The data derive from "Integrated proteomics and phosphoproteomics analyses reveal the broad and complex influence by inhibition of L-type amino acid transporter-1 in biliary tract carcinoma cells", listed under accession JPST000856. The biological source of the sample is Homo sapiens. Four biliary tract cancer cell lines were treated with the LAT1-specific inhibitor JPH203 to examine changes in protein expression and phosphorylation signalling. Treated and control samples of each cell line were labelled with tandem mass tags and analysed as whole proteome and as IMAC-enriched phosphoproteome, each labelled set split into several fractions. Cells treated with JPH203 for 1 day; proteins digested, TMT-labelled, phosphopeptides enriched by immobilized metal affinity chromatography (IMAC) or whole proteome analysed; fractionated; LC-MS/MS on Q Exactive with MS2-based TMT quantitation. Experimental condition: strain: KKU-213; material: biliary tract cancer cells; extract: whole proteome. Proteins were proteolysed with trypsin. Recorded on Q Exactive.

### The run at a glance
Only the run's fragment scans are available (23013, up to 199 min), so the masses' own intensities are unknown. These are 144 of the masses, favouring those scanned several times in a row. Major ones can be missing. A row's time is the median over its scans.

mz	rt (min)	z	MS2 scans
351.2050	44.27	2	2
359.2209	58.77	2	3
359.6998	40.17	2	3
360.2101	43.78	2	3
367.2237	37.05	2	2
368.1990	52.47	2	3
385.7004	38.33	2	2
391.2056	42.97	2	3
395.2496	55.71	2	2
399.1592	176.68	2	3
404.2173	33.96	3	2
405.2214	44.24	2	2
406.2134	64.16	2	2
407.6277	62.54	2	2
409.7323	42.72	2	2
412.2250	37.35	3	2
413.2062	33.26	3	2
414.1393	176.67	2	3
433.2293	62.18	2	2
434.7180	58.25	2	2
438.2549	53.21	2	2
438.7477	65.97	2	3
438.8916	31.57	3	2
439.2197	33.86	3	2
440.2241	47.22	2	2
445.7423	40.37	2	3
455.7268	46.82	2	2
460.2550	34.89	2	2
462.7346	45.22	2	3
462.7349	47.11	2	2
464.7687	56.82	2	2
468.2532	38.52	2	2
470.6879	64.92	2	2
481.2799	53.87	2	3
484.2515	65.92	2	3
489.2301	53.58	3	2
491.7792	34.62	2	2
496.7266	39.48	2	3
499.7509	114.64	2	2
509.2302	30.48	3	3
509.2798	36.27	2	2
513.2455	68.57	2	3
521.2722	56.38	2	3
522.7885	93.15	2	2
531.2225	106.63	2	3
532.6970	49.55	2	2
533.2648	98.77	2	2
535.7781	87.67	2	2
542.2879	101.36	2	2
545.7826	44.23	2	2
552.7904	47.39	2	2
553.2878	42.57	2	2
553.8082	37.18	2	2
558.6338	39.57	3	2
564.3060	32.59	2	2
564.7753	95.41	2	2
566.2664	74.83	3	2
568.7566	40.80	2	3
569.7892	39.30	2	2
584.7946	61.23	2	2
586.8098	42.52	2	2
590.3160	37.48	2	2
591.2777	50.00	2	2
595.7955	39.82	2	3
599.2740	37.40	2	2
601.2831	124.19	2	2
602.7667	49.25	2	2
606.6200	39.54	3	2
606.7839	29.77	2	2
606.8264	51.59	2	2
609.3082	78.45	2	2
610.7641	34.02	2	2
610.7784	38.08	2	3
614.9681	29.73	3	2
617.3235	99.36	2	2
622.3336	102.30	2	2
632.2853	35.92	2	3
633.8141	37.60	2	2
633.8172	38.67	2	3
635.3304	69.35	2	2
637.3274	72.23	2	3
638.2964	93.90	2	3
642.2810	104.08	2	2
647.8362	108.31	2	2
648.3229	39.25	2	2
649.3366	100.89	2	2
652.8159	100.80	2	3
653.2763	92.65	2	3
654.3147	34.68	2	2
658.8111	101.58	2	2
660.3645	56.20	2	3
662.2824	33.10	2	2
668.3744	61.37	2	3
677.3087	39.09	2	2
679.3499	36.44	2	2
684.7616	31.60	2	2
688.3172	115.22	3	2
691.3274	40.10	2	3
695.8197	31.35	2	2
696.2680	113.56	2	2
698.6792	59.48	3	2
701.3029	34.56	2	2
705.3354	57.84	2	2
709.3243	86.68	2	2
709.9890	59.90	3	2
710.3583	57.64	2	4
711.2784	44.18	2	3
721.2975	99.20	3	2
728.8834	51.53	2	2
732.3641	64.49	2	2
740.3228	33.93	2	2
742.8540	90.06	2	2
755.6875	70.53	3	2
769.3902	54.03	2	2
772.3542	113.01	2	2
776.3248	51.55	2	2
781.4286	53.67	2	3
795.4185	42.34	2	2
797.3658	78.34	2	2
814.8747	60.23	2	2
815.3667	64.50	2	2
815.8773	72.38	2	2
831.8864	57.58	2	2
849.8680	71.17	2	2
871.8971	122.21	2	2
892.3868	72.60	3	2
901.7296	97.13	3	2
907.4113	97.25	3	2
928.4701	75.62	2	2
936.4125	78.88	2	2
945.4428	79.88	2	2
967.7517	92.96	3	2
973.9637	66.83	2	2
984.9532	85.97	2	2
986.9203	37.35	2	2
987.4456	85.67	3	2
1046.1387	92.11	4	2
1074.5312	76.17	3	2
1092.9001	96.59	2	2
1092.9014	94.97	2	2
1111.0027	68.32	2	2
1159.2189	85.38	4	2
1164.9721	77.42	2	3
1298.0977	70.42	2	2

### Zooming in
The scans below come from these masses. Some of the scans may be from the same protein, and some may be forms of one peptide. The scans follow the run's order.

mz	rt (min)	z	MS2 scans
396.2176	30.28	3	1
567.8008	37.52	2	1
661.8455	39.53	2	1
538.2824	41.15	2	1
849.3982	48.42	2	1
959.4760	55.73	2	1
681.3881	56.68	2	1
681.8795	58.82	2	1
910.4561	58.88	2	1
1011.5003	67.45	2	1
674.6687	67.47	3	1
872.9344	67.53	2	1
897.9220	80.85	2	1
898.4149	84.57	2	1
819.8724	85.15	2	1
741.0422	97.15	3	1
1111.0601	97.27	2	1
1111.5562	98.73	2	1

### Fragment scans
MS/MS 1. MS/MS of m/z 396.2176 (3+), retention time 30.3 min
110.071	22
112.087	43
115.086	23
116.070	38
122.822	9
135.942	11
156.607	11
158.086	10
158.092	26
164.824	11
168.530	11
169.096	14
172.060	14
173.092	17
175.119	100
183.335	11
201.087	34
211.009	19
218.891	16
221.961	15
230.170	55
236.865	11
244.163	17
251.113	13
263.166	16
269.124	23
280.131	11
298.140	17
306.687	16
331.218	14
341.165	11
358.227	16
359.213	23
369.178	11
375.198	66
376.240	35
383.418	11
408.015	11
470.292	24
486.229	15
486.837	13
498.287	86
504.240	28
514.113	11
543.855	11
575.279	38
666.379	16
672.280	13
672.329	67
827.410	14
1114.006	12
Labelled peaks: immonium R-NH3 at 112.087, y1-NH3+ at 158.092, PA internal at 169.096, AE-CO internal at 173.092, y1+ at 175.119, AE internal at 201.087, cleaved tag at 230.170, PAE-H2O internal at 280.131, PAE internal at 298.140, b3++ at 306.687, a1+ at 331.218, b1+ at 359.213, PAEA internal at 369.178, y3+ at 375.198, y4-H2O+ at 486.229, b2-NH3+ at 498.287, y4+ at 504.240, y5+ at 575.279, b4-NH3+ at 666.379, y6+ at 672.329
Match: (+229.16)-ERPAEAER [95%]

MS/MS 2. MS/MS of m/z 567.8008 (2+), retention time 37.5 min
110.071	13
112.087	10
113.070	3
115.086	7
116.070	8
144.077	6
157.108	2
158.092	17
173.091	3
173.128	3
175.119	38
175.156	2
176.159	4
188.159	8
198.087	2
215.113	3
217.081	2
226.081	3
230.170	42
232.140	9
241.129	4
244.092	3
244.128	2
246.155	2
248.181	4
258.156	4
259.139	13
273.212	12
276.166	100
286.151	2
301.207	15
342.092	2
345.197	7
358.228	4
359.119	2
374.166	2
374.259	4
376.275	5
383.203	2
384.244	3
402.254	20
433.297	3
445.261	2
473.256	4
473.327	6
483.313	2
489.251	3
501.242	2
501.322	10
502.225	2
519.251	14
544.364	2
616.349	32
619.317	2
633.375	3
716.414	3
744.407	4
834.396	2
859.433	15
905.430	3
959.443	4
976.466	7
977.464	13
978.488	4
Labelled peaks: immonium R-NH3 at 112.087, y1-H2O+ at 157.108, y1-NH3+ at 158.092, y1+ at 175.119, DT internal at 217.081, cleaved tag at 230.170, N(+0.98)Q internal at 244.092, y2-H2O+ at 258.156, y2-NH3+ at 259.139, a1+ at 273.212, y2+ at 276.166, b1+ at 301.207, N(+0.98)QD internal at 359.119, y3-NH3+ at 374.166, a2+ at 374.259, b2-H2O+ at 384.244, b2+ at 402.254, a3+ at 473.327, b3-H2O+ at 483.313, y4-H2O+ at 501.242, b3+ at 501.322, y4-NH3+ at 502.225, y4+ at 519.251, b4+ at 616.349, a5+ at 716.414, b5+ at 744.407, y7+ at 834.396, b6+ at 859.433
Match: (+229.16)-ATVN(+0.98)QDTR [99%]

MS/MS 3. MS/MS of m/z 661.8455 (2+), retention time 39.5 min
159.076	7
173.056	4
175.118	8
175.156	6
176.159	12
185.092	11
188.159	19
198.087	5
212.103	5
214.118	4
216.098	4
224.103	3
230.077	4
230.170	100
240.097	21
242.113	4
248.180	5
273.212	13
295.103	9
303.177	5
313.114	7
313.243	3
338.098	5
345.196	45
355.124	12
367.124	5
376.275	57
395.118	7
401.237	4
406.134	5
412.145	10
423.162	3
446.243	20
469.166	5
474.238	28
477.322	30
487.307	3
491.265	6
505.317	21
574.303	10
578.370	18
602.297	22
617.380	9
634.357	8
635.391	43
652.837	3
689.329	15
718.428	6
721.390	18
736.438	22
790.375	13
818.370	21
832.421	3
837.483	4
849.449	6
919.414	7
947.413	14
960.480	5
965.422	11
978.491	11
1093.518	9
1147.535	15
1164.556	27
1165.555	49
Labelled peaks: cleaved tag at 230.170, b1+ at 345.196, y1+ at 376.275, a2+ at 446.243, b2+ at 474.238, y2-H2O+ at 487.307, y2+ at 505.317, a3+ at 574.303, b3+ at 602.297, y3+ at 634.357, precursor-H2O++ at 652.837, b4+ at 689.329, y4+ at 721.390, a5+ at 790.375, b5+ at 818.370, y5-NH3+ at 832.421, y5+ at 849.449, a6+ at 919.414, b6+ at 947.413, y6-H2O+ at 960.480, y6+ at 978.491
Match: (+229.16)-DEQSEEK(+229.16) [99%]

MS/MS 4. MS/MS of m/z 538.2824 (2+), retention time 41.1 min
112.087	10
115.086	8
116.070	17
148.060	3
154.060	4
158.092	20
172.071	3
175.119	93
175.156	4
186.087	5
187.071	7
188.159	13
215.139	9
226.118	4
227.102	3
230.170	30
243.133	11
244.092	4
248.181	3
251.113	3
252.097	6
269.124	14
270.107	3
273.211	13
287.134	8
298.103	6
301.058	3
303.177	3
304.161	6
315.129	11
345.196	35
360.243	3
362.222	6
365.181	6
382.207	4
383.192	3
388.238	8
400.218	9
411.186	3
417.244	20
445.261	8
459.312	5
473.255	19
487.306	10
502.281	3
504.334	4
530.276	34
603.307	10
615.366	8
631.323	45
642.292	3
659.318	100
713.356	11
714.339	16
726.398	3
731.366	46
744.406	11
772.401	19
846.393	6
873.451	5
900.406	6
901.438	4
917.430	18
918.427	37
Labelled peaks: immonium R-NH3 at 112.087, y1-NH3+ at 158.092, y1+ at 175.119, QG internal at 186.087, GE internal at 187.071, EL-CO internal at 215.139, cleaved tag at 230.170, EL internal at 243.133, y2-NH3+ at 287.134, y2+ at 304.161, QGE internal at 315.129, b1+ at 345.196, y3-NH3+ at 400.218, y3+ at 417.244, a2+ at 445.261, b2+ at 473.255, a3+ at 502.281, b3+ at 530.276, y5+ at 603.307, a4+ at 631.323, b4-NH3+ at 642.292, b4+ at 659.318, y6-H2O+ at 713.356, y6-NH3+ at 714.339, y6+ at 731.366, a5+ at 744.406, b5+ at 772.401, a6+ at 873.451, b6+ at 901.438
Match: (+229.16)-DQGELER [99%]

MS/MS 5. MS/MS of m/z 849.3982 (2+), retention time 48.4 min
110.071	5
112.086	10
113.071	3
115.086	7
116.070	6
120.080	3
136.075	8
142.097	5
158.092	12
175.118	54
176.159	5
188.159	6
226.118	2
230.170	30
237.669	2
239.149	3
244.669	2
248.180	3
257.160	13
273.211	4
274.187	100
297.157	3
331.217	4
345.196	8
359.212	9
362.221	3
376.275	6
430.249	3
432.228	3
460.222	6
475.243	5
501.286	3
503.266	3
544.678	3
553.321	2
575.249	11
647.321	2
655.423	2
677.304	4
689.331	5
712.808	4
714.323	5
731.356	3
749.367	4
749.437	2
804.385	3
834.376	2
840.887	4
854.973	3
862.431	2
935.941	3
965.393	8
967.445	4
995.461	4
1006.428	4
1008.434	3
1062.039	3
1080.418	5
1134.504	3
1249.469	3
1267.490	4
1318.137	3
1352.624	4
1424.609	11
Labelled peaks: immonium R-NH3 at 112.086, immonium Y at 136.075, y1-NH3+ at 158.092, y1+ at 175.118, cleaved tag at 230.170, y2-NH3+ at 257.160, y2+ at 274.187, b1+ at 345.196, a2+ at 432.228, b2+ at 460.222, b3+ at 575.249, y11++ at 677.304, b10++ at 712.808, b4-NH3+ at 714.323, b4+ at 731.356, y7+ at 804.385, precursor-NH3++ at 840.887, y8+ at 967.445, b6-NH3+ at 1006.428, b10+ at 1424.609
Match: (+229.16)-DDDRYEQASDVR [99%]

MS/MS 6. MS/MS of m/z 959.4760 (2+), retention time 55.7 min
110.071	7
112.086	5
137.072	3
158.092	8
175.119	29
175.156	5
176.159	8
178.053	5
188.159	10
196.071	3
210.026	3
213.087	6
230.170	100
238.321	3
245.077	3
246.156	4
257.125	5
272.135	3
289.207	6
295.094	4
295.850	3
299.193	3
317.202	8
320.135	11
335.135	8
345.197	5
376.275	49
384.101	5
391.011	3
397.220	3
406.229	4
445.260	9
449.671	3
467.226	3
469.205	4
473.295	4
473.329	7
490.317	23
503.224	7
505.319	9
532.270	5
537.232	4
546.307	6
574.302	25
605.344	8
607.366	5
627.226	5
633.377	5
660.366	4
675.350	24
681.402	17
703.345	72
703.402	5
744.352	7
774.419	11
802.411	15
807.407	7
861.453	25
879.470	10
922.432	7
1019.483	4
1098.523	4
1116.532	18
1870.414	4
Labelled peaks: cleaved tag at 230.170, a1+ at 289.207, b1+ at 317.202, y1+ at 376.275, b2+ at 445.260, y2-NH3+ at 473.295, y2+ at 490.317, a3+ at 546.307, b3+ at 574.302, y3+ at 605.344, PPDSDD internal at 627.226, a4+ at 675.350, b4+ at 703.345, a5+ at 774.419, b5+ at 802.411, y5+ at 807.407, y6+ at 922.432, y7+ at 1019.483, y8-H2O+ at 1098.523, y8+ at 1116.532
Match: (+229.16)-SQEEVPPDSDDNK(+229.16) [99%]

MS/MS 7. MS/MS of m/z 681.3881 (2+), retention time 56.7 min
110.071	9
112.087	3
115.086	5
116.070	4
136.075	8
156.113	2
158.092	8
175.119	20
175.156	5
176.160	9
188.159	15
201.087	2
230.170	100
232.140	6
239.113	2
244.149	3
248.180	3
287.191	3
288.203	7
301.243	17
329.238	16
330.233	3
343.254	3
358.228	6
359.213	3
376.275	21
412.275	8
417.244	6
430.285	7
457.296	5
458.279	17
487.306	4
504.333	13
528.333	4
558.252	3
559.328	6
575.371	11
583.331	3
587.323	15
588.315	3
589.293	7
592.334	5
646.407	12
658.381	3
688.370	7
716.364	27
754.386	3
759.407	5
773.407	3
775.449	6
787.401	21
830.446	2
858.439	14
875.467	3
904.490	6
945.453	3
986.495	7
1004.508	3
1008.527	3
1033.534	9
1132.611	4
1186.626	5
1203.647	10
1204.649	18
Labelled peaks: cleaved tag at 230.170, a1+ at 301.243, b1+ at 329.238, y1+ at 376.275, a2+ at 430.285, b2+ at 458.279, y2-NH3+ at 487.306, y2+ at 504.333, a3+ at 559.328, y3+ at 575.371, b3+ at 587.323, y4+ at 646.407, a4+ at 688.370, b4+ at 716.364, a5+ at 759.407, y5+ at 775.449, b5+ at 787.401, a6+ at 830.446, b6+ at 858.439, y6+ at 904.490, b7+ at 986.495, y7+ at 1033.534
Match: (+229.16)-VEEEAAQK(+229.16) [99%]
Looks chimeric with: (+229.16)-GAVAEDGDELR, 2+, precursor 680.85. Ions: y1+ at 175.119, y2+ at 288.203, b2+ at 358.228, y3+ at 417.244, b3+ at 457.296, b4+ at 528.333, y5+ at 589.293

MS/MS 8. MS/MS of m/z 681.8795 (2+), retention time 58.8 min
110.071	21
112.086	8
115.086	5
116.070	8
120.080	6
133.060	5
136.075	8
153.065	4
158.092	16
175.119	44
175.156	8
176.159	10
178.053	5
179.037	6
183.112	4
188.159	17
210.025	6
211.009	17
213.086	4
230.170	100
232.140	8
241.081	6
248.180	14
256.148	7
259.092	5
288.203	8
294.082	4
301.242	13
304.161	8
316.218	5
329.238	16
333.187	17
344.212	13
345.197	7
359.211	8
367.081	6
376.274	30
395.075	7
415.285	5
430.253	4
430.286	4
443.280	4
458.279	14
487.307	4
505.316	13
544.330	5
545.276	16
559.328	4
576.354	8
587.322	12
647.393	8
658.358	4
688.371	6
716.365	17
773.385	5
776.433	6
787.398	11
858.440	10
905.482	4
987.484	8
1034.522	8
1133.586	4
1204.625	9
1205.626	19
Compared with scan 7, the neutral mass is about 0.98 Da heavier. The peaks in common include that scan's b1+, b2+, b3+, b4+, b5+, b6+ and y1+. Moved by the same mass: that scan's b7+ to 987.484, y2+ to 505.316, y3+ to 576.354, y4+ to 647.393, y5+ to 776.433.
Labelled peaks: cleaved tag at 230.170, a1+ at 301.242, b1+ at 329.238, y1+ at 376.274, a2+ at 430.286, b2+ at 458.279, y2-H2O+ at 487.307, y2+ at 505.316, a3+ at 559.328, y3+ at 576.354, b3+ at 587.322, y4+ at 647.393, a4+ at 688.371, b4+ at 716.365, y5+ at 776.433, b5+ at 787.398, b6+ at 858.440, y6+ at 905.482, b7+ at 987.484, y7+ at 1034.522
Match: (+229.16)-VEEEAAQ(+0.98)K(+229.16) [99%]

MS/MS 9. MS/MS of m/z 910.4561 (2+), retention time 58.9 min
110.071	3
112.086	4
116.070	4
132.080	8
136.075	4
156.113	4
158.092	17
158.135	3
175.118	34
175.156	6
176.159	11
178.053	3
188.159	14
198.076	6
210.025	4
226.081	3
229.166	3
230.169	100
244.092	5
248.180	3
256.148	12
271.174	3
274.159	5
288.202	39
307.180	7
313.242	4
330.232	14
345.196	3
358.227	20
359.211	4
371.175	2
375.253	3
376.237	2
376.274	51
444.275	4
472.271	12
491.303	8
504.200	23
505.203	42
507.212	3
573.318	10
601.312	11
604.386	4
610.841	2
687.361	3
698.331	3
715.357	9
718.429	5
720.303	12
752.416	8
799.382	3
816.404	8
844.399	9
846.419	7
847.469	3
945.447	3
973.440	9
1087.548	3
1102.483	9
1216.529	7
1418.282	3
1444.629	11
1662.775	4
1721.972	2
Labelled peaks: cleaved tag at 230.169, a1+ at 330.232, b1+ at 358.227, y1+ at 376.274, a2+ at 444.275, b2+ at 472.271, y2+ at 491.303, a3+ at 573.318, b3+ at 601.312, y3+ at 604.386, a4+ at 687.361, b4-NH3+ at 698.331, b4+ at 715.357, y4+ at 718.429, a5+ at 816.404, b5+ at 844.399, y5+ at 847.469, a6+ at 945.447, b6+ at 973.440, y7-H2O+ at 1087.548, b7+ at 1102.483, b8+ at 1216.529, b10+ at 1444.629
Match: (+229.16)-QNENEEENLDK(+229.16) [99%]

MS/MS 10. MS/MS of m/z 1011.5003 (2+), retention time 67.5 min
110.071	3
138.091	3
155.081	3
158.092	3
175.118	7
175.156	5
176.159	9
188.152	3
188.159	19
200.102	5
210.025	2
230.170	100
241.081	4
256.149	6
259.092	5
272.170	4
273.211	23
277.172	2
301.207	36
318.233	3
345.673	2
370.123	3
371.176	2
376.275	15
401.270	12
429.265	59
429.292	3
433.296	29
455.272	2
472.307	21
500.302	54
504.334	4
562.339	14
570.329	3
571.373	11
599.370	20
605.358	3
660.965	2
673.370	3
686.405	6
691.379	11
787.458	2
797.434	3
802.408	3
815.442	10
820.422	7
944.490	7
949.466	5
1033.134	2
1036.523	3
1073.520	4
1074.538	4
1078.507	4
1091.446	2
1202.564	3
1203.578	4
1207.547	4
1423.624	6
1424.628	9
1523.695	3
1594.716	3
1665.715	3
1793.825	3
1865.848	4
Labelled peaks: QA internal at 200.102, cleaved tag at 230.170, EE-H2O internal at 241.081, EE internal at 259.092, a1+ at 273.211, b1+ at 301.207, y1+ at 376.275, a2+ at 401.270, b2+ at 429.265, y2+ at 433.296, a3+ at 472.307, b3+ at 500.302, y3+ at 562.339, a4+ at 571.373, b4+ at 599.370, y4-H2O+ at 673.370, b5+ at 686.405, y4+ at 691.379, b6-H2O+ at 797.434, y5-H2O+ at 802.408, b6+ at 815.442, y5+ at 820.422, b7+ at 944.490, y6+ at 949.466, b8+ at 1073.520, y7+ at 1078.507, b9+ at 1202.564, y8+ at 1207.547, y10+ at 1423.624, y10+ iso1 at 1424.628
Match: (+229.16)-AQAVSEEEEEEEGK(+229.16) [99%]

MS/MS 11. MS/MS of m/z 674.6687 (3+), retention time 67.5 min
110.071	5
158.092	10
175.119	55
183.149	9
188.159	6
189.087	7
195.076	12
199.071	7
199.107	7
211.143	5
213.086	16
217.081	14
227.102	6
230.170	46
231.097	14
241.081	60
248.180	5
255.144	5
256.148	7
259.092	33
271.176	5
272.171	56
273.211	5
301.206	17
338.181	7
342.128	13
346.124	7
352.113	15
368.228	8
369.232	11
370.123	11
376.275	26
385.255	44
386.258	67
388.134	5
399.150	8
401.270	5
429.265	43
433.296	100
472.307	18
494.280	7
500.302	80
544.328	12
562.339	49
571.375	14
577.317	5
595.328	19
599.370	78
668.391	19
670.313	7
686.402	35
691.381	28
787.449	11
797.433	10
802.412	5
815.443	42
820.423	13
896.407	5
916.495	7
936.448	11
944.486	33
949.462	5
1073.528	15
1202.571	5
The same neutral mass as scan 10, in a different charge state and at about the same time. Shared peaks include that scan's b8+, b9+, y1+, y2+, y3+, y4+, y5+ and y6+.
Labelled peaks: SE-CO internal at 189.087, SE-H2O internal at 199.071, SE internal at 217.081, cleaved tag at 230.170, EE-CO internal at 231.097, EE-H2O internal at 241.081, EE internal at 259.092, a1+ at 273.211, b1+ at 301.206, SEE internal at 346.124, EEE-H2O internal at 370.123, y1+ at 376.275, EEE internal at 388.134, a2+ at 401.270, b2+ at 429.265, y2+ at 433.296, a3+ at 472.307, b3+ at 500.302, y3-H2O+ at 544.328, y3+ at 562.339, a4+ at 571.375, b4+ at 599.370, b5-H2O+ at 668.391, b5+ at 686.402, y4+ at 691.381, a6+ at 787.449, b6-H2O+ at 797.433, y5-H2O+ at 802.412, b6+ at 815.443, y5+ at 820.423, a7+ at 916.495, b7+ at 944.486, y6+ at 949.462, b8+ at 1073.528, b9+ at 1202.571
Match: (+229.16)-AQAVSEEEEEEEGK(+229.16) [99%]

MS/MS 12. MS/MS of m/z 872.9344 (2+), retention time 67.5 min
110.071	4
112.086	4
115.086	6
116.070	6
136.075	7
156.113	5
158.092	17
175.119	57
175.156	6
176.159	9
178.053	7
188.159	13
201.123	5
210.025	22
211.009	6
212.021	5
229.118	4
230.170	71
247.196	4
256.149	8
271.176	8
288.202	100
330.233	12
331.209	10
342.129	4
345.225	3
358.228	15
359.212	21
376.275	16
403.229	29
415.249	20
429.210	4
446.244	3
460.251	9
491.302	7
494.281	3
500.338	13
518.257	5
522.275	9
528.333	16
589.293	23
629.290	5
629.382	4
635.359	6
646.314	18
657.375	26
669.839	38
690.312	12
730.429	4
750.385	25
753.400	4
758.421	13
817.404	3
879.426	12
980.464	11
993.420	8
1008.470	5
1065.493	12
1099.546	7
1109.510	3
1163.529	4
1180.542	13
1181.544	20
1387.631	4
Labelled peaks: immonium R-NH3 at 112.086, y1-NH3+ at 158.092, y1+ at 175.119, DL-CO internal at 201.123, DL internal at 229.118, cleaved tag at 230.170, y2-NH3+ at 271.176, y2+ at 288.202, a1+ at 330.233, PED internal at 342.129, b1+ at 358.228, y3+ at 403.229, b2+ at 415.249, a3+ at 500.338, y4+ at 518.257, b3+ at 528.333, y5-NH3+ at 629.290, a4+ at 629.382, y5+ at 646.314, b4+ at 657.375, a5+ at 730.429, b5+ at 758.421, b8+ at 1099.546, y12+ at 1387.631
Match: (+229.16)-QGIETPEDQN(+0.98)DLR [99%]

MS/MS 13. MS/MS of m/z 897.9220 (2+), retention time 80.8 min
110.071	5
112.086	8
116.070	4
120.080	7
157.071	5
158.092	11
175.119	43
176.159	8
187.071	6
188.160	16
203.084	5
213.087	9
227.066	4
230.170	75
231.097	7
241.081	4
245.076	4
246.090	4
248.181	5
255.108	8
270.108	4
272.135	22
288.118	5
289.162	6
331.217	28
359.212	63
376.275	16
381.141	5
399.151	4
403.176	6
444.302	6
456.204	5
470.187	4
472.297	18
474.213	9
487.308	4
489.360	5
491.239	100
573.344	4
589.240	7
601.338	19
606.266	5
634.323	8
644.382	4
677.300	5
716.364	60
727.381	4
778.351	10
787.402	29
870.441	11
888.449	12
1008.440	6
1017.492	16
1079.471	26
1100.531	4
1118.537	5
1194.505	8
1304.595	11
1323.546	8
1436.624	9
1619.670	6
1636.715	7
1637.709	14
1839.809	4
Labelled peaks: immonium R-NH3 at 112.086, y1-NH3+ at 158.092, y1+ at 175.119, DA internal at 187.071, AM internal at 203.084, TE-H2O internal at 213.087, ED-H2O internal at 227.066, cleaved tag at 230.170, TE internal at 231.097, ED internal at 245.076, MN internal at 246.090, DAT-H2O internal at 270.108, y2-NH3+ at 272.135, DAT internal at 288.118, y2+ at 289.162, a1+ at 331.217, b1+ at 359.212, y3-NH3+ at 403.176, a2+ at 444.302, b2+ at 472.297, y4-NH3+ at 474.213, y4+ at 491.239, a3+ at 573.344, y5-NH3+ at 589.240, b3+ at 601.338, y5+ at 606.266, y6+ at 677.300, b4+ at 716.364, y7+ at 778.351, b5+ at 787.402, b6-H2O+ at 870.441, b6+ at 888.449, y9+ at 1008.440, b7+ at 1017.492, y10+ at 1079.471, b8-H2O+ at 1100.531, b8+ at 1118.537, y11+ at 1194.505, b10+ at 1304.595, y12+ at 1323.546, y13+ at 1436.624
Match: (+229.16)-ELEDATETADAMNR [99%]

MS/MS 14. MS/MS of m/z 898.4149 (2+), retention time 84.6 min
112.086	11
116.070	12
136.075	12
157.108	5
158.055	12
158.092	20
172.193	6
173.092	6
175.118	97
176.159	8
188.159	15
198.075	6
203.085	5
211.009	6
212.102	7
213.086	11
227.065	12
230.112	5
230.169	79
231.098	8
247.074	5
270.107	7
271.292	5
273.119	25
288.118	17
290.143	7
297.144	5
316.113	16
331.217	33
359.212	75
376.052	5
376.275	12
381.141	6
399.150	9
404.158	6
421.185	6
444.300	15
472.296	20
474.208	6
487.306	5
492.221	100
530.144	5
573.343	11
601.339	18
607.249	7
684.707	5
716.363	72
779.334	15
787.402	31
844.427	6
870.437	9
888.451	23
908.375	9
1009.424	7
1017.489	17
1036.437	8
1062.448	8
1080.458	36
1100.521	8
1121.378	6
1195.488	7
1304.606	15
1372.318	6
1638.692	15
Against scan 13, this peptide measures about 0.99 Da heavier. Shared peaks include that scan's b2+, b3+, b4+, b5+, b6+, b7+, b10+ and y1+. Moved by the same mass: scan 13's y2+ to 290.143, y4+ to 492.221, y5+ to 607.249, y7+ to 779.334, y9+ to 1009.424.
Labelled peaks: immonium R-NH3 at 112.086, y1-H2O+ at 157.108, y1-NH3+ at 158.092, AT internal at 173.092, y1+ at 175.118, AM internal at 203.085, TE-H2O internal at 213.086, cleaved tag at 230.169, TE internal at 231.098, MN(+0.98) internal at 247.074, DAT-H2O internal at 270.107, y2-NH3+ at 273.119, DAT internal at 288.118, y2+ at 290.143, EDA internal at 316.113, a1+ at 331.217, b1+ at 359.212, y3-NH3+ at 404.158, y3+ at 421.185, a2+ at 444.300, b2+ at 472.296, y4-H2O+ at 474.208, y4+ at 492.221, a3+ at 573.343, b3+ at 601.339, y5+ at 607.249, b4+ at 716.363, y7+ at 779.334, b5+ at 787.402, b6-H2O+ at 870.437, b6+ at 888.451, y8+ at 908.375, y9+ at 1009.424, b7+ at 1017.489, y10-H2O+ at 1062.448, y10+ at 1080.458, b8-H2O+ at 1100.521, y11+ at 1195.488, b10+ at 1304.606
Match: (+229.16)-ELEDATETADAMN(+0.98)R [99%]

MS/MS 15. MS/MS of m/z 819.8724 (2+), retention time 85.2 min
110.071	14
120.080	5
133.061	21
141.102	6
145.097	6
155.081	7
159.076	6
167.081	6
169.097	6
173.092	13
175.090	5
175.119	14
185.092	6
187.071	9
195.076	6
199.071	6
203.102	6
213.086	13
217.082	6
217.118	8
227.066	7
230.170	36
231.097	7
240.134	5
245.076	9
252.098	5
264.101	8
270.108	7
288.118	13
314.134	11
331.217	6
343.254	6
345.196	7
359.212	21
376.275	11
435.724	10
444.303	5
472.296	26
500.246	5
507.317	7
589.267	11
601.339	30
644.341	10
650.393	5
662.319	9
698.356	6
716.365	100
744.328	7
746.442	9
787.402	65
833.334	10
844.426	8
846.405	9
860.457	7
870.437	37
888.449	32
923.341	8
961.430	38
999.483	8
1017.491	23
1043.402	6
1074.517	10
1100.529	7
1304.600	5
Compared with scan 13, the neutral mass is about 156.10 Da lighter. The peaks in common include scan 13's b1+, b2+, b3+, b4+, b5+, b6+, b7+ and b10+. Moved by the same mass: scan 13's y2+ to 133.061 (y1+ here).
Labelled peaks: y1+ at 133.061, AT-CO internal at 145.097, AT-H2O internal at 155.081, DA-CO internal at 159.076, AT internal at 173.092, DA internal at 187.071, TE-CO internal at 203.102, TE-H2O internal at 213.086, ED-CO internal at 217.082, ED-H2O internal at 227.066, cleaved tag at 230.170, TE internal at 231.097, ED internal at 245.076, y2+ at 264.101, DAT-H2O internal at 270.108, DAT internal at 288.118, a1+ at 331.217, b1+ at 359.212, a2+ at 444.303, b2+ at 472.296, b3+ at 601.339, b4-H2O+ at 698.356, b4+ at 716.365, b5+ at 787.402, a6+ at 860.457, b6-H2O+ at 870.437, b6+ at 888.449, b7-H2O+ at 999.483, b7+ at 1017.491, b8-H2O+ at 1100.529, b10+ at 1304.600
Match: (+229.16)-ELEDATETADAMN [99%]

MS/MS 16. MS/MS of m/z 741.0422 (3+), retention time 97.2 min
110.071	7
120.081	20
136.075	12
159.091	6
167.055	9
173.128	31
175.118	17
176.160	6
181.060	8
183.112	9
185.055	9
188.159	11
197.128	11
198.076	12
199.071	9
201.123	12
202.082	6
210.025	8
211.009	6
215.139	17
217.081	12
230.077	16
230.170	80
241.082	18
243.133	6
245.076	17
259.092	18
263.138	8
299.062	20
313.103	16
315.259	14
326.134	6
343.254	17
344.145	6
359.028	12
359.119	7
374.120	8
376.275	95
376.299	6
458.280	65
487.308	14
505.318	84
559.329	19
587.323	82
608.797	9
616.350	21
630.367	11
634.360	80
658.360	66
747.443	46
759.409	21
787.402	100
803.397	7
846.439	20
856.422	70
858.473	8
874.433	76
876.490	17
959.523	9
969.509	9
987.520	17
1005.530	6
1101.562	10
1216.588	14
Labelled peaks: SL-CO internal at 173.128, SL-H2O internal at 183.112, ES-H2O internal at 199.071, SL internal at 201.123, ND-CO internal at 202.082, EL-CO internal at 215.139, ES internal at 217.081, ND internal at 230.077, cleaved tag at 230.170, EE-H2O internal at 241.082, EL internal at 243.133, DE internal at 245.076, EE internal at 259.092, a1+ at 315.259, b1+ at 343.254, NDE internal at 359.119, DEE internal at 374.120, y1+ at 376.275, b2+ at 458.280, y2-H2O+ at 487.308, y2+ at 505.318, a3+ at 559.329, b3+ at 587.323, y8-H2O++ at 608.797, y3-H2O+ at 616.350, a4+ at 630.367, y3+ at 634.360, b4+ at 658.360, y4+ at 747.443, a5+ at 759.409, b5+ at 787.402, a6+ at 846.439, b6-H2O+ at 856.422, y5-H2O+ at 858.473, b6+ at 874.433, y5+ at 876.490, a7+ at 959.523, b7-H2O+ at 969.509, b7+ at 987.520, y6+ at 1005.530, b8+ at 1101.562, b9+ at 1216.588
Match: (+229.16)-IDEAESLNDEELEEK(+229.16) [99%]

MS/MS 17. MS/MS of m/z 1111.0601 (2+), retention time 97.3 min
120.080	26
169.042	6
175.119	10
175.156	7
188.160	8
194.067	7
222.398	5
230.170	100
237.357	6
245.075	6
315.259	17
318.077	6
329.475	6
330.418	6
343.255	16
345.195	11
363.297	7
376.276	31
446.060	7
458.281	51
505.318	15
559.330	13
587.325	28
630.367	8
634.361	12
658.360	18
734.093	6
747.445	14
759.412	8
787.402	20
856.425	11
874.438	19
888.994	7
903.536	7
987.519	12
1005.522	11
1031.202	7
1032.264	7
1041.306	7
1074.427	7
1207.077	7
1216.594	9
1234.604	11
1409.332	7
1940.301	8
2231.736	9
The same neutral mass as scan 16, at another charge and at about the same time. Shared peaks include that scan's b6+, b7+, b9+, y1+, y2+, y3+, y4+ and y6+.
Labelled peaks: cleaved tag at 230.170, DE internal at 245.075, a1+ at 315.259, b1+ at 343.255, y1+ at 376.276, b2+ at 458.281, y2+ at 505.318, a3+ at 559.330, b3+ at 587.325, a4+ at 630.367, y3+ at 634.361, b4+ at 658.360, y4+ at 747.445, a5+ at 759.412, b5+ at 787.402, b6-H2O+ at 856.425, b6+ at 874.438, b7+ at 987.519, y6+ at 1005.522, b9+ at 1216.594, y8+ at 1234.604
Match: (+229.16)-IDEAESLNDEELEEK(+229.16) [99%]

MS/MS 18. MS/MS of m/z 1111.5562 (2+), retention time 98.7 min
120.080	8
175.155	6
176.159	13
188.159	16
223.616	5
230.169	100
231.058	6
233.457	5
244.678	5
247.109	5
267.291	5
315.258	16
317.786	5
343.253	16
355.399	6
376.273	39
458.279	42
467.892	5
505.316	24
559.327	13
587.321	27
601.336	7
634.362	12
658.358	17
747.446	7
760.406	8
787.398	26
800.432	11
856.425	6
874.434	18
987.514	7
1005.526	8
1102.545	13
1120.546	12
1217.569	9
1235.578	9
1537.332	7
Relative to scan 17, the neutral mass is about 0.99 Da heavier. Shared peaks include scan 17's b5+, b6+, b7+, y1+, y2+, y3+, y4+ and y6+. Moved by the same mass: that scan's b9+ to 1217.569, y8+ to 1235.578.
Labelled peaks: cleaved tag at 230.169, N(+0.98)D internal at 231.058, a1+ at 315.258, b1+ at 343.253, y1+ at 376.273, b2+ at 458.279, y2+ at 505.316, a3+ at 559.327, b3+ at 587.321, y3+ at 634.362, b4+ at 658.358, y4+ at 747.446, b5+ at 787.398, b6-H2O+ at 856.425, b6+ at 874.434, b7+ at 987.514, y6+ at 1005.526, b8+ at 1102.545, y7+ at 1120.546, b9+ at 1217.569, y8+ at 1235.578
Match: (+229.16)-IDEAESLN(+0.98)DEELEEK(+229.16) [99%]

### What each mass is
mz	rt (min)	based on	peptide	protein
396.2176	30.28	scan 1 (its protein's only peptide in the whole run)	(+229.16)-ERPAEAER	VAV2 (or a close relative) (rests on one peptide)
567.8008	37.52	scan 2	(+229.16)-ATVN(+0.98)QDTR	DARS1
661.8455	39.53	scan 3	(+229.16)-DEQSEEK(+229.16)	MYH9
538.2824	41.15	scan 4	(+229.16)-DQGELER	MYH9
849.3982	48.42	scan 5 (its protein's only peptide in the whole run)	(+229.16)-DDDRYEQASDVR	TAF4 (rests on one peptide)
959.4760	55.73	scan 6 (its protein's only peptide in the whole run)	(+229.16)-SQEEVPPDSDDNK(+229.16)	INF2 (rests on one peptide)
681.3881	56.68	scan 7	(+229.16)-VEEEAAQK(+229.16)	MYH9
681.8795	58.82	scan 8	(+229.16)-VEEEAAQ(+0.98)K(+229.16)	MYH9
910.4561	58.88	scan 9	(+229.16)-QNENEEENLDK(+229.16)	DDX24
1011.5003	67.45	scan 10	(+229.16)-AQAVSEEEEEEEGK(+229.16)	DDX24
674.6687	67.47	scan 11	(+229.16)-AQAVSEEEEEEEGK(+229.16)	DDX24
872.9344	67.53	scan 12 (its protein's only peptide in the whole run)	(+229.16)-QGIETPEDQN(+0.98)DLR	SF1 (or a close relative) (rests on one peptide)
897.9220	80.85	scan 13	(+229.16)-ELEDATETADAMNR	MYH9
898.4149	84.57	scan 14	(+229.16)-ELEDATETADAMN(+0.98)R	MYH9
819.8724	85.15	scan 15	(+229.16)-ELEDATETADAMN	MYH9
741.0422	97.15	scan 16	(+229.16)-IDEAESLNDEELEEK(+229.16)	SMARCA5
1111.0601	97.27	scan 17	(+229.16)-IDEAESLNDEELEEK(+229.16)	SMARCA5
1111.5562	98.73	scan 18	(+229.16)-IDEAESLN(+0.98)DEELEEK(+229.16)	SMARCA5

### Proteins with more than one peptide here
- Scans 3, 4, 7, 8, 13, 14 and 15: 5 peptides of Myosin-9 (MYH9, P35579). These scans cover residues 203-209, 1092-1099, 1577-1583 and 1899-1912 of its 1960 residues.
- Scans 9, 10 and 11: 2 peptides of ATP-dependent RNA helicase DDX24 (DDX24, Q9GZR7). These scans cover residues 78-91 and 353-363 of its 859 residues.